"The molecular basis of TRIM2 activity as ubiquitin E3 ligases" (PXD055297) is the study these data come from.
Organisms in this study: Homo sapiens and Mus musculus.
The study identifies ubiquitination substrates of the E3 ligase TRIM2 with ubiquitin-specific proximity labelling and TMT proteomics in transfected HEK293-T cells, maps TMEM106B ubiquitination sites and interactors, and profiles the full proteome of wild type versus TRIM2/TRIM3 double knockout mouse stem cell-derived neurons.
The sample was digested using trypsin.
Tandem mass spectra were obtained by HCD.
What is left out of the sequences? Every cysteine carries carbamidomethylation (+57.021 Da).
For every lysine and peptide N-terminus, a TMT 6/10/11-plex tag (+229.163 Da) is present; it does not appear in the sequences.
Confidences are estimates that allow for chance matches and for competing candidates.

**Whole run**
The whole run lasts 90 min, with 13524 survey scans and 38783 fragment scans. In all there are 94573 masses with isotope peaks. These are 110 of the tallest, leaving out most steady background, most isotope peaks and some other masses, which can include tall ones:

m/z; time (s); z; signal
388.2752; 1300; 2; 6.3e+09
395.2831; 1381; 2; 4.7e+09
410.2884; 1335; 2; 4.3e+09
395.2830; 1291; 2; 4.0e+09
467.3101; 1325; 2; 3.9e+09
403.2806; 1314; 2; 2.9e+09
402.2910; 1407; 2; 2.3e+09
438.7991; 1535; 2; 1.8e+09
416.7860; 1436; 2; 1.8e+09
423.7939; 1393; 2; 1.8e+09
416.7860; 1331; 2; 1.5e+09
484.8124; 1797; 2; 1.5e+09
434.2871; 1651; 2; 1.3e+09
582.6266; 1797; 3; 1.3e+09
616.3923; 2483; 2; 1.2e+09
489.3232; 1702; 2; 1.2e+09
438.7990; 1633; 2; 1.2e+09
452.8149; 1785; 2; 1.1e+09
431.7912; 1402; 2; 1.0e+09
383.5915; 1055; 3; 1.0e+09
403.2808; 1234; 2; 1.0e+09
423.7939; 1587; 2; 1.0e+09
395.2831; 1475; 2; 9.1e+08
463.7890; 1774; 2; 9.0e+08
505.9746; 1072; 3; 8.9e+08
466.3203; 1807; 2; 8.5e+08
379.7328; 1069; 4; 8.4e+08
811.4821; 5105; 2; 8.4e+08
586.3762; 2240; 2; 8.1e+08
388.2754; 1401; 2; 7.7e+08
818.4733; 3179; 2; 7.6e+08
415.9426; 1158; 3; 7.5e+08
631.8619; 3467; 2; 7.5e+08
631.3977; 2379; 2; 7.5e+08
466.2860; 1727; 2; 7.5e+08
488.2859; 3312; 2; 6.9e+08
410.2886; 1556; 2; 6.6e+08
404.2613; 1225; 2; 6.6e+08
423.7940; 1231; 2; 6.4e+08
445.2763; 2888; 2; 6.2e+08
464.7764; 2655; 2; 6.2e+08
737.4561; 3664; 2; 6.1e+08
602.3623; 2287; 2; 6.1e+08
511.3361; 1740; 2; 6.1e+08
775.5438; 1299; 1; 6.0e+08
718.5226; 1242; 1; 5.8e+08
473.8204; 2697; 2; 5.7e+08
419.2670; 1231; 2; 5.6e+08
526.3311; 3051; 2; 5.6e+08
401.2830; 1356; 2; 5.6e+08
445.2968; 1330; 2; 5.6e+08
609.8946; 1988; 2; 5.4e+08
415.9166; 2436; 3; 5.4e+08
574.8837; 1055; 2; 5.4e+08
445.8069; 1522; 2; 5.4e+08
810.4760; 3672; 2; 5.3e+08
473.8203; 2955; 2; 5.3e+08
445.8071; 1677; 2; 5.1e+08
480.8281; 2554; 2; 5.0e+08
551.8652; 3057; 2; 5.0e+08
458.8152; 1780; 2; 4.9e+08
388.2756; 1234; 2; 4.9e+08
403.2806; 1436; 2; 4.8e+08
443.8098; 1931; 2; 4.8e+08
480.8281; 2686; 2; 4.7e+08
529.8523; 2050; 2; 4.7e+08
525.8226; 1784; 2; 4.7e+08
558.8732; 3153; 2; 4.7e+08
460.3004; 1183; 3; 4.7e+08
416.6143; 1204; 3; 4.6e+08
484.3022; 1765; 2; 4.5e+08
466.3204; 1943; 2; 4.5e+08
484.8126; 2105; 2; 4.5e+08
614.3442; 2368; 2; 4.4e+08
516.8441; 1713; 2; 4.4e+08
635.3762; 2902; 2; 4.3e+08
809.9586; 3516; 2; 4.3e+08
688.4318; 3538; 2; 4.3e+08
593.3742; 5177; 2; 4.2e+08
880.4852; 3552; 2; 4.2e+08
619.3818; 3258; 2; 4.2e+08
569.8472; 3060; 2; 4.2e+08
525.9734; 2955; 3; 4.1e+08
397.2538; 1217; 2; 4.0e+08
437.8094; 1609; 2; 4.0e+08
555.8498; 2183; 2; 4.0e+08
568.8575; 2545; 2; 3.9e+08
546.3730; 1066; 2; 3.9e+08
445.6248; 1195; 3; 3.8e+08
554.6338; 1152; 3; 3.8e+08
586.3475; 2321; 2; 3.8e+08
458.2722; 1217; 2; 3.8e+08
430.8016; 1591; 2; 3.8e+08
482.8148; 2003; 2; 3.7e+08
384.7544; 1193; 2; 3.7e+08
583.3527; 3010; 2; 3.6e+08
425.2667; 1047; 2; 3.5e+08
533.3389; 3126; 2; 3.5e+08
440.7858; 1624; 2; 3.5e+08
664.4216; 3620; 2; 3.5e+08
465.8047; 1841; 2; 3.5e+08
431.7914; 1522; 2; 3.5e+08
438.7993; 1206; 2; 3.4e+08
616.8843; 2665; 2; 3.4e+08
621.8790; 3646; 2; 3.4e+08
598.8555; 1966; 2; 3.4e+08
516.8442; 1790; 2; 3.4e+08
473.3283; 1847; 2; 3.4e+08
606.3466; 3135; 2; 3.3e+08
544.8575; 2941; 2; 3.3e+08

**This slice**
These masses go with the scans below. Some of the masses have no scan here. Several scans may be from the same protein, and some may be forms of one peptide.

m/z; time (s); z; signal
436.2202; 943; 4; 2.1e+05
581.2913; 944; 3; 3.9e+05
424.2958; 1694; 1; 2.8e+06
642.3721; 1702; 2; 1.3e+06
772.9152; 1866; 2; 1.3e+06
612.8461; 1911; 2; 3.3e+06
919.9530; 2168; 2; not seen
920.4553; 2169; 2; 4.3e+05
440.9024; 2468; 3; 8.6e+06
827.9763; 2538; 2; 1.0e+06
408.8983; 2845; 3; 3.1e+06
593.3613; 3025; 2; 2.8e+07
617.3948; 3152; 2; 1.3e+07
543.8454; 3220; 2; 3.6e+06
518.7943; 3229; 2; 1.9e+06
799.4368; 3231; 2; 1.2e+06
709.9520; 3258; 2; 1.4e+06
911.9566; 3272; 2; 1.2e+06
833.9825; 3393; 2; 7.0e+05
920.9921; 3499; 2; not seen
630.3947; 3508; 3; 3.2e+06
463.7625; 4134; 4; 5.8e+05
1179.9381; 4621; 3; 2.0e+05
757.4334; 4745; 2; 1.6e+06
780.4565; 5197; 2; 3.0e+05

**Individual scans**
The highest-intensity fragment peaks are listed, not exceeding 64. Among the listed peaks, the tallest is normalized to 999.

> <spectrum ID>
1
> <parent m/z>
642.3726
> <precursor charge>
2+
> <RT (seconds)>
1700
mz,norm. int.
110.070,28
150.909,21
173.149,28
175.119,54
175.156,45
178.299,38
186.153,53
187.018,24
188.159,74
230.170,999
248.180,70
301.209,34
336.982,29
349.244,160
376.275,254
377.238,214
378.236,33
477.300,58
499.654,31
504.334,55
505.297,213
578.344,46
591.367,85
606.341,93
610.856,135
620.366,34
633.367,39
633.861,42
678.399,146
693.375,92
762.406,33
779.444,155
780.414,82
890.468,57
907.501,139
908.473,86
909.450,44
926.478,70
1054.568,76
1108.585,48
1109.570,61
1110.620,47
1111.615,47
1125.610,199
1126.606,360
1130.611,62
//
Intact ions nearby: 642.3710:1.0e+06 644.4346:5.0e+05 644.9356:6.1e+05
Annotated peaks: 376.275 y(1)+, 504.334 y(2)+, 591.367 y(3)+, 678.399 y(4)+, 779.444 y(5)+, 907.501 y(6)+, 377.238 b(1)+, 505.297 b(2)+, 606.341 b(3)+, 693.375 b(4)+, 780.414 b(5)+, 908.473 b(6)+, 762.406 b(5)-H2O+, 890.468 b(6)-H2O+, 349.244 a(1)+, 477.300 a(2)+, 578.344 a(3)+, 633.367 precursor-H2O++, 633.861 precursor-NH3++, 230.170 intact tag
Hits:
1. FQTSSQK (99%)

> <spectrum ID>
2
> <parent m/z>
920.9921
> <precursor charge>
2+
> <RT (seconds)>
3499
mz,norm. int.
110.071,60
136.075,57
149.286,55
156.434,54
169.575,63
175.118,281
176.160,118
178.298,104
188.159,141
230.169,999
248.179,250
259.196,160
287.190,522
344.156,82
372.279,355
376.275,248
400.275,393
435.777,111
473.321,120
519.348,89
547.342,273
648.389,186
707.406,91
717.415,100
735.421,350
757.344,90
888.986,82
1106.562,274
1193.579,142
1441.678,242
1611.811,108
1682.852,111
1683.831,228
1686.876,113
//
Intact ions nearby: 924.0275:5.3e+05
Annotated peaks: 175.118 y(1)+, 1106.562 y(9)+, 1193.579 y(10)+, 287.190 b(1)+, 400.275 b(2)+, 547.342 b(3)+, 648.389 b(4)+, 735.421 b(5)+, 717.415 b(5)-H2O+, 259.196 a(1)+, 372.279 a(2)+, 519.348 a(3)+, 344.156 int. SQQ, 136.075 Y immonium, 230.169 intact tag
Hits:
1. GIFTSPTNSQQLYR (90%)

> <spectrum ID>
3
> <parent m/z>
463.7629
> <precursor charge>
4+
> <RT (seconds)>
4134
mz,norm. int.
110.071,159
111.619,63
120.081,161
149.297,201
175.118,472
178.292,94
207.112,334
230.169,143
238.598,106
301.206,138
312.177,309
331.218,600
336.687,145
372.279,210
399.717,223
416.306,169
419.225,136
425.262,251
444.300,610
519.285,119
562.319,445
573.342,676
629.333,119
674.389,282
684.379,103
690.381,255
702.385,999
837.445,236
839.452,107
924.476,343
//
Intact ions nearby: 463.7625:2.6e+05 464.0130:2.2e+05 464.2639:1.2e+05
Annotated peaks: 175.118 y(1)+, 312.177 y(2)+, 425.262 y(3)+, 562.319 y(4)+, 690.381 y(5)+, 837.445 y(6)+, 419.225 y(6)++, 924.476 y(7)+, 519.285 y(8)++, 331.218 b(1)+, 444.300 b(2)+, 573.342 b(3)+, 702.385 b(4)+, 839.452 b(12)++, 684.379 b(4)-H2O+, 416.306 a(2)+, 674.389 a(4)+, 110.071 H immonium, 120.081 F immonium, 230.169 intact tag
Hits:
1. TIEEIISFQHLHR (99%)

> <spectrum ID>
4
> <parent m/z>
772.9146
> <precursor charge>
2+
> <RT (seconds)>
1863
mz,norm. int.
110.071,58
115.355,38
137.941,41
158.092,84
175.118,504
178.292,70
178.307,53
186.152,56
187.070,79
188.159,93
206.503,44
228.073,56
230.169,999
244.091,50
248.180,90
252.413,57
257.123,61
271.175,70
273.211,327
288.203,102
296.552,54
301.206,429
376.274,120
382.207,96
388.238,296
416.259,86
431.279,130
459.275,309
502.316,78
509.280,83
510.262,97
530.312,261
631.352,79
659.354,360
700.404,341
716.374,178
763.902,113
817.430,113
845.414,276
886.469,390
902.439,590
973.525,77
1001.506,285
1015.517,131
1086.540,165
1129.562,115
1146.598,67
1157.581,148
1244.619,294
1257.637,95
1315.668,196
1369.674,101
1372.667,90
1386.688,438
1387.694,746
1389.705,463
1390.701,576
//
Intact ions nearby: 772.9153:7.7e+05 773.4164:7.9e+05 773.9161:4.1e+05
Annotated peaks: 175.118 y(1)+, 288.203 y(2)+, 416.259 y(3)+, 700.404 y(6)+, 886.469 y(8)+, 1015.517 y(9)+, 1086.540 y(10)+, 1157.581 y(11)+, 1244.619 y(12)+, 301.206 b(1)+, 388.238 b(2)+, 459.275 b(3)+, 530.312 b(4)+, 659.354 b(5)+, 716.374 b(6)+, 845.414 b(7)+, 902.439 b(8)+, 1001.506 b(9)+, 1129.562 b(10)+, 158.092 y(1)-NH3+, 271.175 y(2)-NH3+, 273.211 a(1)+, 431.279 a(3)+, 502.316 a(4)+, 763.902 precursor-H2O++, 187.070 int. EG, 244.091 int. GEG, 257.123 int. QQ, 230.169 intact tag
Hits:
1. ASAAEGEGVQQLR (99%)

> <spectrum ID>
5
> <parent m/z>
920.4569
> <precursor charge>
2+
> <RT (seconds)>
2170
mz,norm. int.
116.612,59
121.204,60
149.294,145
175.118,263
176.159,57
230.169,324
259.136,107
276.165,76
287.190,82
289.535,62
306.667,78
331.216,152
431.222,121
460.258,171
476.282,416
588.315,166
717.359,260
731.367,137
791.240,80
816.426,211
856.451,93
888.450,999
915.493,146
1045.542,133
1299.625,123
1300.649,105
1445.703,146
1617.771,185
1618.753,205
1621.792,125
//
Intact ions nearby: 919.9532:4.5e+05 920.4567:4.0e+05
Annotated peaks: 175.118 y(1)+, 276.165 y(2)+, 476.282 y(4)+, 331.216 b(1)+, 460.258 b(2)+, 588.315 b(3)+, 717.359 b(4)+, 816.426 b(5)+, 915.493 b(6)+, 259.136 y(2)-NH3+, 731.367 y(7)-CH4SO+, 1299.625 b(10)-CH4SO+, 230.169 intact tag
Hits:
1. TEQEVVEGM[+15.9949]DISTR isolated at M+1 (99%)

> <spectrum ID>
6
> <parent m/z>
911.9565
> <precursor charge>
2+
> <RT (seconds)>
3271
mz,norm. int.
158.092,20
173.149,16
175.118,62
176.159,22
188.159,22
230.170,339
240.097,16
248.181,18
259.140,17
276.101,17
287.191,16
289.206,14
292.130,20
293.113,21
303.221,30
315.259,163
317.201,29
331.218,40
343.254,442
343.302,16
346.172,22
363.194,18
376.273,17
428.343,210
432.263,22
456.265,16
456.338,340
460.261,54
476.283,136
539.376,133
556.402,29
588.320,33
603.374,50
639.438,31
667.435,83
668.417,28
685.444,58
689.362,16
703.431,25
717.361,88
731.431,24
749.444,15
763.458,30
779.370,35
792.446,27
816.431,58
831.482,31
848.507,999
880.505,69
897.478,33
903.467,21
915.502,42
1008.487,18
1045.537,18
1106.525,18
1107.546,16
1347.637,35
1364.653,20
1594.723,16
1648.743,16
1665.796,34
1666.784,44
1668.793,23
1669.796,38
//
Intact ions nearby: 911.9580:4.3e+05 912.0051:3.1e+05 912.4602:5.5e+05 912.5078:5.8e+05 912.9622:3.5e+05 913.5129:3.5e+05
Annotated peaks: 175.118 y(1)+, 363.194 y(3)+, 476.283 y(4)+, 779.370 y(7)+, 331.218 b(1)+, 460.261 b(2)+, 588.320 b(3)+, 717.361 b(4)+, 816.431 b(5)+, 915.502 b(6)+, 1347.637 b(10)+, 158.092 y(1)-NH3+, 259.140 y(2)-NH3+, 346.172 y(3)-NH3+, 897.478 b(6)-H2O+, 303.221 a(1)+, 432.263 a(2)+, 689.362 a(4)+, 230.170 intact tag
Hits:
1. TEQEVVEGMDISTR (99%)

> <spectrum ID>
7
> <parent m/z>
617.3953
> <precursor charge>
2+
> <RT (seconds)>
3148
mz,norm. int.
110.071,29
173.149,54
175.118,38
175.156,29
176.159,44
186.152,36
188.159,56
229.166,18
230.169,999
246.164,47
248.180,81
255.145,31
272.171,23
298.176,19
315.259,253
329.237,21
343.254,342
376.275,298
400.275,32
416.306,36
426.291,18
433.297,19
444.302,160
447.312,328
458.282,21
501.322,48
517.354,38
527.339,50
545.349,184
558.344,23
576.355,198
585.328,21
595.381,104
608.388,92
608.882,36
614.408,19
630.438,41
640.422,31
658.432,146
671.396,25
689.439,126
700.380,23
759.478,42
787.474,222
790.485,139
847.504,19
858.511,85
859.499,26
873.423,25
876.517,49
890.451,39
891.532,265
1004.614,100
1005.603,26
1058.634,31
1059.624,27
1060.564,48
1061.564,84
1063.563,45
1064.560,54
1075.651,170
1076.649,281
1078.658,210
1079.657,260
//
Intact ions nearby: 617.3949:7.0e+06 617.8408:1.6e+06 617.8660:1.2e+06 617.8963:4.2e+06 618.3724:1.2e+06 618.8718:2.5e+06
Annotated peaks: 376.275 y(1)+, 447.312 y(2)+, 576.355 y(3)+, 689.439 y(4)+, 790.485 y(5)+, 891.532 y(6)+, 343.254 b(1)+, 444.302 b(2)+, 545.349 b(3)+, 658.432 b(4)+, 787.474 b(5)+, 858.511 b(6)+, 558.344 y(3)-H2O+, 426.291 b(2)-H2O+, 527.339 b(3)-H2O+, 640.422 b(4)-H2O+, 315.259 a(1)+, 416.306 a(2)+, 517.354 a(3)+, 630.438 a(4)+, 759.478 a(5)+, 608.388 precursor-H2O++, 608.882 precursor-NH3++, 230.169 intact tag
Hits:
1. LTTLEAK (85%)
2. LTTIEAK (15%)
The sequence fits with Ile and with Leu.

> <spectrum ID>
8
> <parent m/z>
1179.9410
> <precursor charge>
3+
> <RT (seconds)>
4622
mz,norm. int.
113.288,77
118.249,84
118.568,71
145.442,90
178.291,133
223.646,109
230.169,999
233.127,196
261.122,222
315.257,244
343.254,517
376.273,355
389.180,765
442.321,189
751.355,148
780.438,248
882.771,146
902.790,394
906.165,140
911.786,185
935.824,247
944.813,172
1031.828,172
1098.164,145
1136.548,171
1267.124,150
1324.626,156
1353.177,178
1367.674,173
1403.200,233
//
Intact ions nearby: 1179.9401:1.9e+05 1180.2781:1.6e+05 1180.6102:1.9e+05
Annotated peaks: no assignments
Hits: no peptide assigned

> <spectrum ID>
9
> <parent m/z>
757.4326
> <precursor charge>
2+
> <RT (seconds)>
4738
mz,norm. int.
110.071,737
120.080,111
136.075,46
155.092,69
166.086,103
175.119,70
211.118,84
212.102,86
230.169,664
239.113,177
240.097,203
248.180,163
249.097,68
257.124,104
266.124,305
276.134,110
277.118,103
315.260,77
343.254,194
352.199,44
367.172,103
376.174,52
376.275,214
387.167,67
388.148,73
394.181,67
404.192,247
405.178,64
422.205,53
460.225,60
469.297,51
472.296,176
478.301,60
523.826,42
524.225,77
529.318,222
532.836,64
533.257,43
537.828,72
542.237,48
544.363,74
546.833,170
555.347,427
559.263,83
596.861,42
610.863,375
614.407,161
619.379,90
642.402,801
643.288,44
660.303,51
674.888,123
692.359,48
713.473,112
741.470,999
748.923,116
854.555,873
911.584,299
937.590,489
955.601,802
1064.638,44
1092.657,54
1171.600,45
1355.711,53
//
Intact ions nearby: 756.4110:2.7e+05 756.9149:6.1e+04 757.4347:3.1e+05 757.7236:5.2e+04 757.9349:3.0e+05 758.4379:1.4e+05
Annotated peaks: 166.086 y(1)+, 422.205 y(3)+, 559.263 y(4)+, 660.303 y(5)+, 1171.600 y(10)+, 343.254 b(1)+, 472.296 b(2)+, 529.318 b(3)+, 642.402 b(4)+, 741.470 b(5)+, 854.555 b(6)+, 955.601 b(7)+, 1092.657 b(8)+, 546.833 b(8)++, 610.863 b(9)++, 674.888 b(10)++, 276.134 y(2)-H2O+, 277.118 y(2)-NH3+, 404.192 y(3)-H2O+, 405.178 y(3)-NH3+, 542.237 y(4)-NH3+, 643.288 y(5)-NH3+, 937.590 b(7)-H2O+, 537.828 b(8)-H2O++, 315.260 a(1)+, 614.407 a(4)+, 713.473 a(5)+, 748.923 precursor-NH3++, 211.118 int. TH-CO, 239.113 int. TH, 257.124 int. QQ, 266.124 int. HQ, 352.199 int. LTH, 367.172 int. THQ, 394.181 int. HQQ, 110.071 H immonium, 120.080 F immonium, 230.169 intact tag
Hits:
1. LEGLVLTHQQF (99%)

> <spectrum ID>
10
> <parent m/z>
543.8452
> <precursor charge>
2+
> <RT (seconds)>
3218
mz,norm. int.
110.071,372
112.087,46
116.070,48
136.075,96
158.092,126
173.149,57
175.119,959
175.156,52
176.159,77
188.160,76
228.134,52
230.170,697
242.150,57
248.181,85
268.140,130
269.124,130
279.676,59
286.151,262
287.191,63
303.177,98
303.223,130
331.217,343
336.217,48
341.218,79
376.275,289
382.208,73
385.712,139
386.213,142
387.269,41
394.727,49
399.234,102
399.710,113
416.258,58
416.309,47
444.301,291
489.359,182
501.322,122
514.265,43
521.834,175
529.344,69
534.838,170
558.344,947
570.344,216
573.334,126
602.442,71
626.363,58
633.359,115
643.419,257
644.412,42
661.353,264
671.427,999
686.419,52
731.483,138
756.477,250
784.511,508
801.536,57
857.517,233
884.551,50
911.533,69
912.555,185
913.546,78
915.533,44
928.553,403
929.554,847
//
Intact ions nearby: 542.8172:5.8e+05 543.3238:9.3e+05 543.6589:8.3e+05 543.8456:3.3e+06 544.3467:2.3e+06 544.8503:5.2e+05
Annotated peaks: 175.119 y(1)+, 303.177 y(2)+, 416.258 y(3)+, 529.344 y(4)+, 756.477 y(6)+, 331.217 b(1)+, 444.301 b(2)+, 558.344 b(3)+, 671.427 b(4)+, 784.511 b(5)+, 158.092 y(1)-NH3+, 286.151 y(2)-NH3+, 399.234 y(3)-NH3+, 626.363 y(5)-NH3+, 303.223 a(1)+, 416.309 a(2)+, 534.838 precursor-H2O++, 228.134 int. IN, 242.150 int. LQ, 341.218 int. INL, 112.087 R-NH3 immonium, 230.170 intact tag
Hits:
1. TINLLQR (98%)

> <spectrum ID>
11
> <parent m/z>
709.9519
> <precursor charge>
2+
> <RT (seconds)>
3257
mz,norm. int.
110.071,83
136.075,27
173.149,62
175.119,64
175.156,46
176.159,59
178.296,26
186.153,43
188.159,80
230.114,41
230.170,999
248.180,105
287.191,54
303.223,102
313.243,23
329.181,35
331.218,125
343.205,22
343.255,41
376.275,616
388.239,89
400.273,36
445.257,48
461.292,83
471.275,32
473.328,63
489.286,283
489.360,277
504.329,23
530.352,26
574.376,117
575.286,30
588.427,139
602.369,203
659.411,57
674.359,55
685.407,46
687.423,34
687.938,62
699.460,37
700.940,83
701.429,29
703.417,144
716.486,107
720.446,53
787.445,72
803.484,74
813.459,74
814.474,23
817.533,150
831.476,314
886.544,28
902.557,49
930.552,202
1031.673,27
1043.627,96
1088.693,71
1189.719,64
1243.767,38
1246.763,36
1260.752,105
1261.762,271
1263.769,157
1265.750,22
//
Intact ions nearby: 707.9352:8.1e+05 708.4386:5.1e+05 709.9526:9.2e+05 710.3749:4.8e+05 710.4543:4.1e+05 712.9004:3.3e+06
Annotated peaks: 376.275 y(1)+, 489.360 y(2)+, 588.427 y(3)+, 716.486 y(4)+, 817.533 y(5)+, 1031.673 y(7)+, 1088.693 y(8)+, 331.218 b(1)+, 388.239 b(2)+, 489.286 b(3)+, 602.369 b(4)+, 703.417 b(5)+, 831.476 b(6)+, 930.552 b(7)+, 1043.627 b(8)+, 699.460 y(4)-NH3+, 471.275 b(3)-H2O+, 685.407 b(5)-H2O+, 813.459 b(6)-H2O+, 303.223 a(1)+, 461.292 a(3)+, 574.376 a(4)+, 803.484 a(6)+, 700.940 precursor-H2O++, 230.114 int. TQ, 329.181 int. TQV, 230.170 intact tag
Hits:
1. TGTITQVIK (99%)

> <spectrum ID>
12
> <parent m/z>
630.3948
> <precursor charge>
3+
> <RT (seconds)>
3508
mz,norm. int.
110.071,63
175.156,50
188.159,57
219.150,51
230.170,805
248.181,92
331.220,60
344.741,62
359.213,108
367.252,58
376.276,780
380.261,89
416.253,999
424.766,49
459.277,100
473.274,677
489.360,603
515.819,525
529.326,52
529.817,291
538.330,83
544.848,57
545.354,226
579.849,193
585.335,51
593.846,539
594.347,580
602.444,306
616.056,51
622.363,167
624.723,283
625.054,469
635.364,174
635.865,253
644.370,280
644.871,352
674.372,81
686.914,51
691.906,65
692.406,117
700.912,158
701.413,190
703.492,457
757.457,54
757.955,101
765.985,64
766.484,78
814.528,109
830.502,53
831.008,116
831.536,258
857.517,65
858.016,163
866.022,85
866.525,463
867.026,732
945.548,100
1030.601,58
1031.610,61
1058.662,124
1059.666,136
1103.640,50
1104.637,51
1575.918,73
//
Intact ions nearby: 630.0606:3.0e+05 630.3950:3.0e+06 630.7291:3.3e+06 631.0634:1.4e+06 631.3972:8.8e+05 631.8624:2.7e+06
Annotated peaks: 376.276 y(1)+, 489.360 y(2)+, 602.444 y(3)+, 703.492 y(4)+, 765.985 y(9)++, 359.213 b(1)+, 416.253 b(3)++, 945.548 b(4)+, 473.274 b(4)++, 529.817 b(5)++, 593.846 b(6)++, 644.370 b(7)++, 700.912 b(8)++, 757.457 b(9)++, 814.528 y(5)-NH3+, 585.335 b(6)-NH3++, 635.364 b(7)-H2O++, 691.906 b(8)-H2O++, 331.220 a(1)+, 624.723 precursor-NH3+++, 230.170 intact tag, 594.347 b(6)++ isotope, 625.054 precursor-NH3+++ isotope, 635.865 b(7)-H2O++ isotope, 644.871 b(7)++ isotope, 701.413 b(8)++ isotope, 766.484 y(9)++ isotope
Hits:
1. EKDNIQTLLK (99%)

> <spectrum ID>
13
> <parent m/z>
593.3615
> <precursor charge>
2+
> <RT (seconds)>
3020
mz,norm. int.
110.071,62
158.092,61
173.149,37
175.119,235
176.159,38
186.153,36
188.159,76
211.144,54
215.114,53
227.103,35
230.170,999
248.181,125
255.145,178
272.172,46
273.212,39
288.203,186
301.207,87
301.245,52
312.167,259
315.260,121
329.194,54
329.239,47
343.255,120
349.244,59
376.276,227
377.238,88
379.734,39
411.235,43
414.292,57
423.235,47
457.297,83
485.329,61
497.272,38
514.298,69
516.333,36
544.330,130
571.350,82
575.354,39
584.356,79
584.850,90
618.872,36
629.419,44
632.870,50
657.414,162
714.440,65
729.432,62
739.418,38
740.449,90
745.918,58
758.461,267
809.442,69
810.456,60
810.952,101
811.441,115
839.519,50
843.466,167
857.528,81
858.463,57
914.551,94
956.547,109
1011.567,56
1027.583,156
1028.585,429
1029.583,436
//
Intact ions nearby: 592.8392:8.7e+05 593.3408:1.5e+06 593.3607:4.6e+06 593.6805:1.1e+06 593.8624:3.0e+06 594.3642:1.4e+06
Annotated peaks: 175.119 y(1)+, 272.172 y(2)+, 329.194 y(3)+, 729.432 y(7)+, 843.466 y(8)+, 343.255 b(1)+, 457.297 b(2)+, 544.330 b(3)+, 657.414 b(4)+, 758.461 b(5)+, 857.528 b(6)+, 914.551 b(7)+, 158.092 y(1)-NH3+, 255.145 y(2)-NH3+, 312.167 y(3)-NH3+, 411.235 y(4)-NH3+, 740.449 b(5)-H2O+, 839.519 b(6)-H2O+, 315.260 a(1)+, 516.333 a(3)+, 629.419 a(4)+, 584.356 precursor-H2O++, 584.850 precursor-NH3++, 230.170 intact tag
Hits:
1. LNSLTVGPR (99%)

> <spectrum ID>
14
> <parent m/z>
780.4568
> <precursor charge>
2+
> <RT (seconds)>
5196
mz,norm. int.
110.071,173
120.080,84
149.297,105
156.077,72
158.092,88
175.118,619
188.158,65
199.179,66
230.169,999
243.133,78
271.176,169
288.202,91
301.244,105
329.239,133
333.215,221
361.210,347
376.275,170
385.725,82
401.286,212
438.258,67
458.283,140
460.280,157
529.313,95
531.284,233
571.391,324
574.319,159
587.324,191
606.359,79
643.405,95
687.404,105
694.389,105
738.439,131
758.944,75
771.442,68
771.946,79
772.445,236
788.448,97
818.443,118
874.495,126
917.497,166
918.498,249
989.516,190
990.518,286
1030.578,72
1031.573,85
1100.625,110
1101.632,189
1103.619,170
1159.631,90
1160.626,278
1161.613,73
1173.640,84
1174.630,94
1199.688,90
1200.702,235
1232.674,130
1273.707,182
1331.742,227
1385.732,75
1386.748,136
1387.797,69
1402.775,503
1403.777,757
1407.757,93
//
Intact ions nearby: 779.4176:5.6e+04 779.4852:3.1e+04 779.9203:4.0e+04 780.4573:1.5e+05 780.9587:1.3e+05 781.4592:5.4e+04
Annotated peaks: 175.118 y(1)+, 288.202 y(2)+, 401.286 y(3)+, 643.405 y(5)+, 772.445 y(6)+, 1100.625 y(9)+, 1199.688 y(10)+, 361.210 b(1)+, 460.280 b(2)+, 574.319 b(3)+, 687.404 b(4)+, 788.448 b(5)+, 917.497 b(6)+, 1030.578 b(7)+, 1159.631 b(8)+, 158.092 y(1)-NH3+, 271.176 y(2)-NH3+, 333.215 a(1)+, 771.442 precursor-H2O++, 771.946 precursor-NH3++, 230.169 intact tag, 1031.573 b(7)+ isotope
Hits:
1. MVNLTELELIR (99%)

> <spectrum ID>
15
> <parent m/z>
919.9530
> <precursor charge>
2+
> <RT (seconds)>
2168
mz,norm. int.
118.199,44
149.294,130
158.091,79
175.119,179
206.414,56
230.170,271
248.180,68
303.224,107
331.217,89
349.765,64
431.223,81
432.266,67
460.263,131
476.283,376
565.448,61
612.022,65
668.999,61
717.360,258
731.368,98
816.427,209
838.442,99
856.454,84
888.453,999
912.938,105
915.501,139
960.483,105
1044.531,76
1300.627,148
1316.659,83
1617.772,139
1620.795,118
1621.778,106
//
Compared with scan 6, the neutral mass is about 15.99 Da heavier. Recurring here: scan 6's b(1)+, b(2)+, b(4)+, b(5)+, b(6)+, y(1)+ and y(4)+.
Annotated peaks: 175.119 y(1)+, 476.283 y(4)+, 331.217 b(1)+, 460.263 b(2)+, 717.360 b(4)+, 816.427 b(5)+, 915.501 b(6)+, 1044.531 b(7)+, 158.091 y(1)-NH3+, 731.368 y(7)-CH4SO+, 303.224 a(1)+, 432.266 a(2)+, 230.170 intact tag
Hits:
1. TEQEVVEGM[+15.9949]DISTR (99%)

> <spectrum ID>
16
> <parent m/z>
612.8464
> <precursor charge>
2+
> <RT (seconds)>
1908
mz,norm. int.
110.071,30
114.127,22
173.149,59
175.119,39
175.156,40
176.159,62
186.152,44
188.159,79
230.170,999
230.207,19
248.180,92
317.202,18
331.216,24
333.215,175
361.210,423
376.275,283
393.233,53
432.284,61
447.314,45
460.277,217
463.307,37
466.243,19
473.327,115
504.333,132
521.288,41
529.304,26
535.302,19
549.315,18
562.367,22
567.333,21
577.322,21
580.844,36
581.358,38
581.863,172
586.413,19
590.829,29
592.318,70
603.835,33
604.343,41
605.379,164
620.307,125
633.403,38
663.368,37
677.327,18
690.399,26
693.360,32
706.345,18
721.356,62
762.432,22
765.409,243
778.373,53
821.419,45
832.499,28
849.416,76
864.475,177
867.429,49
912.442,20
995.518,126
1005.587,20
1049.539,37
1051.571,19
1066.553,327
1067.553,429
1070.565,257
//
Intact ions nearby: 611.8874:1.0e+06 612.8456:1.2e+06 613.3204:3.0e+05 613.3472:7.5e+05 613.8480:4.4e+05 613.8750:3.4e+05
Annotated peaks: 376.275 y(1)+, 447.314 y(2)+, 504.333 y(3)+, 605.379 y(4)+, 765.409 y(5)+, 864.475 y(6)+, 361.210 b(1)+, 460.277 b(2)+, 620.307 b(3)+, 721.356 b(4)+, 778.373 b(5)+, 849.416 b(6)+, 333.215 a(1)+, 432.284 a(2)+, 592.318 a(3)+, 693.360 a(4)+, 821.419 a(6)+, 603.835 precursor-H2O++, 230.170 intact tag
Hits:
1. MVCTGAK (99%)

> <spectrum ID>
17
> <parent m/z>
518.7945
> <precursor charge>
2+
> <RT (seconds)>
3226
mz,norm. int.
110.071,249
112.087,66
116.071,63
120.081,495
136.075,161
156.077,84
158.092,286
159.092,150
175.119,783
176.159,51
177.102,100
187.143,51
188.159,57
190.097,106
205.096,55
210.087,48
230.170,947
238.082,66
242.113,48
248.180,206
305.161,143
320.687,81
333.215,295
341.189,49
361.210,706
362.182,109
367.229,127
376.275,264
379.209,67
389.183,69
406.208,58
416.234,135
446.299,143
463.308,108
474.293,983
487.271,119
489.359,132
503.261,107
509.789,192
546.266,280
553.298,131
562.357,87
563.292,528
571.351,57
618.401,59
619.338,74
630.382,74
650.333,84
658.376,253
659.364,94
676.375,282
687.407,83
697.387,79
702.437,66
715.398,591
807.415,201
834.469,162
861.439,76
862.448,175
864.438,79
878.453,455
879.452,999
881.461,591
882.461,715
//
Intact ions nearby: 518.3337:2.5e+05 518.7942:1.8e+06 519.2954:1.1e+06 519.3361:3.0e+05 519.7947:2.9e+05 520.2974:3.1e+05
Annotated peaks: 175.119 y(1)+, 379.209 y(3)+, 563.292 y(5)+, 676.375 y(6)+, 361.210 b(1)+, 474.293 b(2)+, 571.351 b(3)+, 658.376 b(4)+, 715.398 b(5)+, 158.092 y(1)-NH3+, 305.161 y(2)-NH3+, 362.182 y(3)-NH3+, 546.266 y(5)-NH3+, 697.387 b(5)-H2O+, 333.215 a(1)+, 446.299 a(2)+, 630.382 a(4)+, 687.407 a(5)+, 509.789 precursor-H2O++, 177.102 int. GF-CO, 205.096 int. GF, 242.113 int. PSG, 389.183 int. PSGF, 112.087 R-NH3 immonium, 120.081 F immonium, 230.170 intact tag
Hits:
1. MLPSGFR (98%)

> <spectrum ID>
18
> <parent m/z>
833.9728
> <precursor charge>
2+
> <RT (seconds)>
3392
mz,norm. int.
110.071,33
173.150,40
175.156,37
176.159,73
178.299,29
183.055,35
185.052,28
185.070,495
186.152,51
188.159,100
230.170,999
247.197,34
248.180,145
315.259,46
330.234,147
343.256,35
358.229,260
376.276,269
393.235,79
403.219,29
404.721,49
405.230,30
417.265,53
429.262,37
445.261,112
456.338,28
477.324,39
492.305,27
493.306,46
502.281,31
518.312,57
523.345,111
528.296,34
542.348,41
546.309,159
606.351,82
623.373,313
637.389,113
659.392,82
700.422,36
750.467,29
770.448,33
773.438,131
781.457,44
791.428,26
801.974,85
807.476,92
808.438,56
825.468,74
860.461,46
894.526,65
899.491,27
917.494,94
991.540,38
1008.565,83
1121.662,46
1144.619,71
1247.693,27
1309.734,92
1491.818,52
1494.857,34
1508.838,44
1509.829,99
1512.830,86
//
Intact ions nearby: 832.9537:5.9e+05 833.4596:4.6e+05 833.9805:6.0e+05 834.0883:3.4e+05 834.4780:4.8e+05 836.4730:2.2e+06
Annotated peaks: 376.276 y(1)+, 523.345 y(2)+, 637.389 y(3)+, 750.467 y(4)+, 894.526 y(6)+, 1008.565 y(7)+, 1121.662 y(8)+, 1309.734 y(10)+, 358.229 b(1)+, 445.261 b(2)+, 546.309 b(3)+, 659.392 b(4)+, 773.438 b(5)+, 860.461 b(6)+, 917.494 b(7)+, 1144.619 b(9)+, 991.540 y(7)-NH3+, 528.296 b(3)-H2O+, 330.234 a(1)+, 417.265 a(2)+, 518.312 a(3)+, 825.468 precursor-NH3++, 230.170 intact tag
Hits:
1. QSTLNSGLNFK (90%)

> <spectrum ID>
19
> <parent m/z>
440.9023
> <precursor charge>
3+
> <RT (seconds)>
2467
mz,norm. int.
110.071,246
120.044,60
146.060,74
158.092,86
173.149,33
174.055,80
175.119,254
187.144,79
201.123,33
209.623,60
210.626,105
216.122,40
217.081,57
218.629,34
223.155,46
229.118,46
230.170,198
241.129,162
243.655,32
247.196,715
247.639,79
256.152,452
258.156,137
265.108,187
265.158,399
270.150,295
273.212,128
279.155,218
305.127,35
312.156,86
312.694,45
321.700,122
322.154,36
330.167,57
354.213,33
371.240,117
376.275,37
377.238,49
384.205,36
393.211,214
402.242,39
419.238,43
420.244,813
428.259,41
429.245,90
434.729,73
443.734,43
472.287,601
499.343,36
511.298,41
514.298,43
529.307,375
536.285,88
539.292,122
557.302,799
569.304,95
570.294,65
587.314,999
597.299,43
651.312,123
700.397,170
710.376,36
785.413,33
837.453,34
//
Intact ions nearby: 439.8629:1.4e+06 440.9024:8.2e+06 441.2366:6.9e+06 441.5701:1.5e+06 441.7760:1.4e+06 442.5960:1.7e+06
Annotated peaks: 175.119 y(1)+, 322.154 y(2)+, 536.285 y(4)+, 651.312 y(5)+, 420.244 b(1)+, 557.302 b(2)+, 279.155 b(2)++, 785.413 b(4)+, 393.211 b(4)++, 443.734 b(5)++, 158.092 y(1)-NH3+, 258.156 y(2)-CH4SO+, 305.127 y(2)-NH3+, 371.240 y(3)-CH4SO+, 472.287 y(4)-CH4SO+, 587.314 y(5)-CH4SO+, 700.397 y(6)-CH4SO+, 837.453 y(7)-CH4SO+, 539.292 b(2)-H2O+, 270.150 b(2)-H2O++, 384.205 b(4)-H2O++, 434.729 b(5)-H2O++, 529.307 a(2)+, 312.156 int. IDT-H2O, 330.167 int. IDT, 110.071 H immonium, 230.170 intact tag
Hits:
1. W[+3.9949]HIDTIM[+15.9949]R (90%)

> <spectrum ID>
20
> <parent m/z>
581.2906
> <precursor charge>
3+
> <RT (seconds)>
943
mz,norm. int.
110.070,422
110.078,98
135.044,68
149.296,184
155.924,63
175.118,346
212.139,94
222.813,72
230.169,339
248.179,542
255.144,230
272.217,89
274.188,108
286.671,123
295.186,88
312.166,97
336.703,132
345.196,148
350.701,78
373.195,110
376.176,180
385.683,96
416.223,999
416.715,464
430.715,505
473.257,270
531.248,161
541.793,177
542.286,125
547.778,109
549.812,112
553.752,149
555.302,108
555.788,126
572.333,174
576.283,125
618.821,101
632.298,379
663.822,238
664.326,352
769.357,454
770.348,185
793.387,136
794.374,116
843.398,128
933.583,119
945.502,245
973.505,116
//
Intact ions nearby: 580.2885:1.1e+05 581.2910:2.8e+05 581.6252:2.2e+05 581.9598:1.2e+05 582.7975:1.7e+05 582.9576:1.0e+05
Annotated peaks: 175.118 y(1)+, 416.223 y(4)+, 531.248 y(5)+, 632.298 y(6)+, 769.357 y(7)+, 572.333 b(3)+, 286.671 b(3)++, 350.701 b(4)++, 430.715 b(5)++, 973.505 b(6)+, 555.788 b(7)++, 663.822 b(9)++, 255.144 y(2)-NH3+, 312.166 y(3)-NH3+, 376.176 y(7)-H2O++, 555.302 b(3)-NH3+, 843.398 b(5)-NH3+, 110.070 H immonium, 230.169 intact tag, 664.326 b(9)++ isotope
Hits:
1. RGEQCIHTDSGPR (99%)

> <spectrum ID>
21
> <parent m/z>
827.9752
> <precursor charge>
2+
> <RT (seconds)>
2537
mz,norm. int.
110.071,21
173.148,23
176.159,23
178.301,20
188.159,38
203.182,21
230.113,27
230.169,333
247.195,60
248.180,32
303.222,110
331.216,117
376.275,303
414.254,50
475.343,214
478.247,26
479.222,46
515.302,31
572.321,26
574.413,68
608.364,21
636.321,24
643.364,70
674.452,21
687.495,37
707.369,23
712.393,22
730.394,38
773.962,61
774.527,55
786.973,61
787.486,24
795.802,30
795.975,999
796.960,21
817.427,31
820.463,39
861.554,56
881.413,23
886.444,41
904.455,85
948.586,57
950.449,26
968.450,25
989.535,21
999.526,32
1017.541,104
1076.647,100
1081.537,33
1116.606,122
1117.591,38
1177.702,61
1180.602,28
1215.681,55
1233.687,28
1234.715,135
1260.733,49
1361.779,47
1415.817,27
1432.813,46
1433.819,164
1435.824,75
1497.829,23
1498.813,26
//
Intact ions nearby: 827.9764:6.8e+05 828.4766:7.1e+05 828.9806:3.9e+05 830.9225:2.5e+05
Annotated peaks: 376.275 y(1)+, 475.343 y(2)+, 574.413 y(3)+, 687.495 y(4)+, 774.527 y(5)+, 861.554 y(6)+, 948.586 y(7)+, 1076.647 y(9)+, 1177.702 y(10)+, 331.216 b(1)+, 478.247 b(2)+, 636.321 b(4)+, 881.413 b(7)+, 968.450 b(8)+, 1081.537 b(9)+, 1180.602 b(10)+, 1260.733 y(11)-CH4SO+, 414.254 b(2)-CH4SO+, 515.302 b(3)-CH4SO+, 572.321 b(4)-CH4SO+, 730.394 b(6)-CH4SO+, 817.427 b(7)-CH4SO+, 904.455 b(8)-CH4SO+, 950.449 b(8)-H2O+, 1017.541 b(9)-CH4SO+, 1116.606 b(10)-CH4SO+, 1215.681 b(11)-CH4SO+, 303.222 a(1)+, 795.975 precursor-CH4SO++, 230.113 int. TGA, 230.169 intact tag
Hits:
1. TM[+15.9949]TGASSSLVVK (99%)

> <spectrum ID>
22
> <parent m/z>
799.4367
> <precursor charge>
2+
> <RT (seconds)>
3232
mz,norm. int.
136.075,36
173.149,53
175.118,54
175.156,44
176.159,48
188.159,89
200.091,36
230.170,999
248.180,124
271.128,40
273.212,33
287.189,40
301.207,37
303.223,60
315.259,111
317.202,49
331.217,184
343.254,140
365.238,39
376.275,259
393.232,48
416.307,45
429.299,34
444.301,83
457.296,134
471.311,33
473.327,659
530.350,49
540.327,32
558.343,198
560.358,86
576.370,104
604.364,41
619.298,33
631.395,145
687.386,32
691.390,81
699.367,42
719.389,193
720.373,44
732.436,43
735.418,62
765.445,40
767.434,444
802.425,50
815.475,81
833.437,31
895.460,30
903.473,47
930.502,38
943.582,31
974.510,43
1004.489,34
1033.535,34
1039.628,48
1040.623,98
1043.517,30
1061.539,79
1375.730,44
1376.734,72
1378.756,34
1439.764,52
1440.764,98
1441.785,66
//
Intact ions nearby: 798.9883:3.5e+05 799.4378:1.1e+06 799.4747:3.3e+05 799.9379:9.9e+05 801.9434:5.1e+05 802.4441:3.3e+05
Annotated peaks: 376.275 y(1)+, 473.327 y(2)+, 560.358 y(3)+, 631.395 y(4)+, 732.436 y(5)+, 343.254 b(1)+, 457.296 b(2)+, 604.364 b(3)+, 719.389 b(4)+, 815.475 y(6)-CH4SO+, 930.502 y(7)-CH4SO+, 802.425 b(5)-CH4SO+, 903.473 b(6)-CH4SO+, 974.510 b(7)-CH4SO+, 1061.539 b(8)-CH4SO+, 315.259 a(1)+, 429.299 a(2)+, 576.370 a(3)+, 767.434 precursor-CH4SO++, 230.170 intact tag
Hits:
1. LNFDM[+15.9949]TASPK (99%)

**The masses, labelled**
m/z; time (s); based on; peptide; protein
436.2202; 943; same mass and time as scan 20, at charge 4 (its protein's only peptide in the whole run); RGEQCIHTDSGPR; Notch2 (rests on one peptide)
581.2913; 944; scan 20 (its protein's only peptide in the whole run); RGEQCIHTDSGPR; Notch2 (rests on one peptide)
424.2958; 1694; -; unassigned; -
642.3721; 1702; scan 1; FQTSSQK; Zmynd8
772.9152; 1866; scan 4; ASAAEGEGVQQLR; Col26a1
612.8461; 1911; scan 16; MVCTGAK; Tbp (or a close relative)
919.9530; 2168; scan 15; TEQEVVEGM[+15.9949]DISTR; Zmynd8
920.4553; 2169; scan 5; TEQEVVEGM[+15.9949]DISTR isolated at M+1; Zmynd8
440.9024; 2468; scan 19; W[+3.9949]HIDTIM[+15.9949]R; Ap1g1
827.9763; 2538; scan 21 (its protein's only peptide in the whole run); TM[+15.9949]TGASSSLVVK; Celf6 (rests on one peptide)
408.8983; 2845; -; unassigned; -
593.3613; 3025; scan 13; LNSLTVGPR; CAT of Bos taurus, a contaminant
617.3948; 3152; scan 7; LTTLEAK; Col26a1 (or a close relative)
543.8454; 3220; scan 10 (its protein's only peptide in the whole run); TINLLQR; Dpy19l3 (rests on one peptide)
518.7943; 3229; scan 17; MLPSGFR; Rpl32
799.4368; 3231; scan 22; LNFDM[+15.9949]TASPK; Zmynd8
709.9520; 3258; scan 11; TGTITQVIK; Ap1g1
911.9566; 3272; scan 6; TEQEVVEGMDISTR; Zmynd8
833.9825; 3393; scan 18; QSTLNSGLNFK; Arid5b
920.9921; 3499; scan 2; GIFTSPTNSQQLYR; Arid5b
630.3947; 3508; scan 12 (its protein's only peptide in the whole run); EKDNIQTLLK; Rai14 (rests on one peptide)
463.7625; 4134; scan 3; TIEEIISFQHLHR; Lrrc8a
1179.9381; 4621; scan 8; unassigned; -
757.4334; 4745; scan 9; LEGLVLTHQQF; Tbp (or a close relative)
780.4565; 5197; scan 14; MVNLTELELIR; Lrrc8a

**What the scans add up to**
- Scans 1, 5, 6, 15 and 22: 3 peptides of Protein kinase C binding protein 1 (Zmynd8, Q80Y82). These scans cover residues 13-26, 423-432 and 855-861 of its 1255 residues.
- Scans 2 and 18: 2 peptides of AT-rich interactive domain-containing protein 5B (Arid5b, Q8BM75). These scans cover residues 148-158 and 1129-1142 of its 1188 residues.
- Scans 3 and 14: 2 peptides of Volume-regulated anion channel subunit LRRC8A (Lrrc8a, Q80WG5). These scans cover residues 590-600 and 628-640 of its 810 residues.
- Scans 4 and 7: 2 peptides of Collagen alpha-1(XXVI) chain (Col26a1, Q91VF6). These scans cover residues 143-149 and 355-367 of its 440 residues. 1 of the peptides could also come from a close relative.
- Scans 9 and 16: 2 peptides of TATA-box-binding protein (Tbp, P29037). These scans cover residues 196-202 and 247-257 of its 316 residues. Each could also come from a close relative.
- Scans 11 and 19: 2 peptides of AP-1 complex subunit gamma-1 (Ap1g1, P22892). These scans cover residues 417-424 and 775-783 of its 822 residues.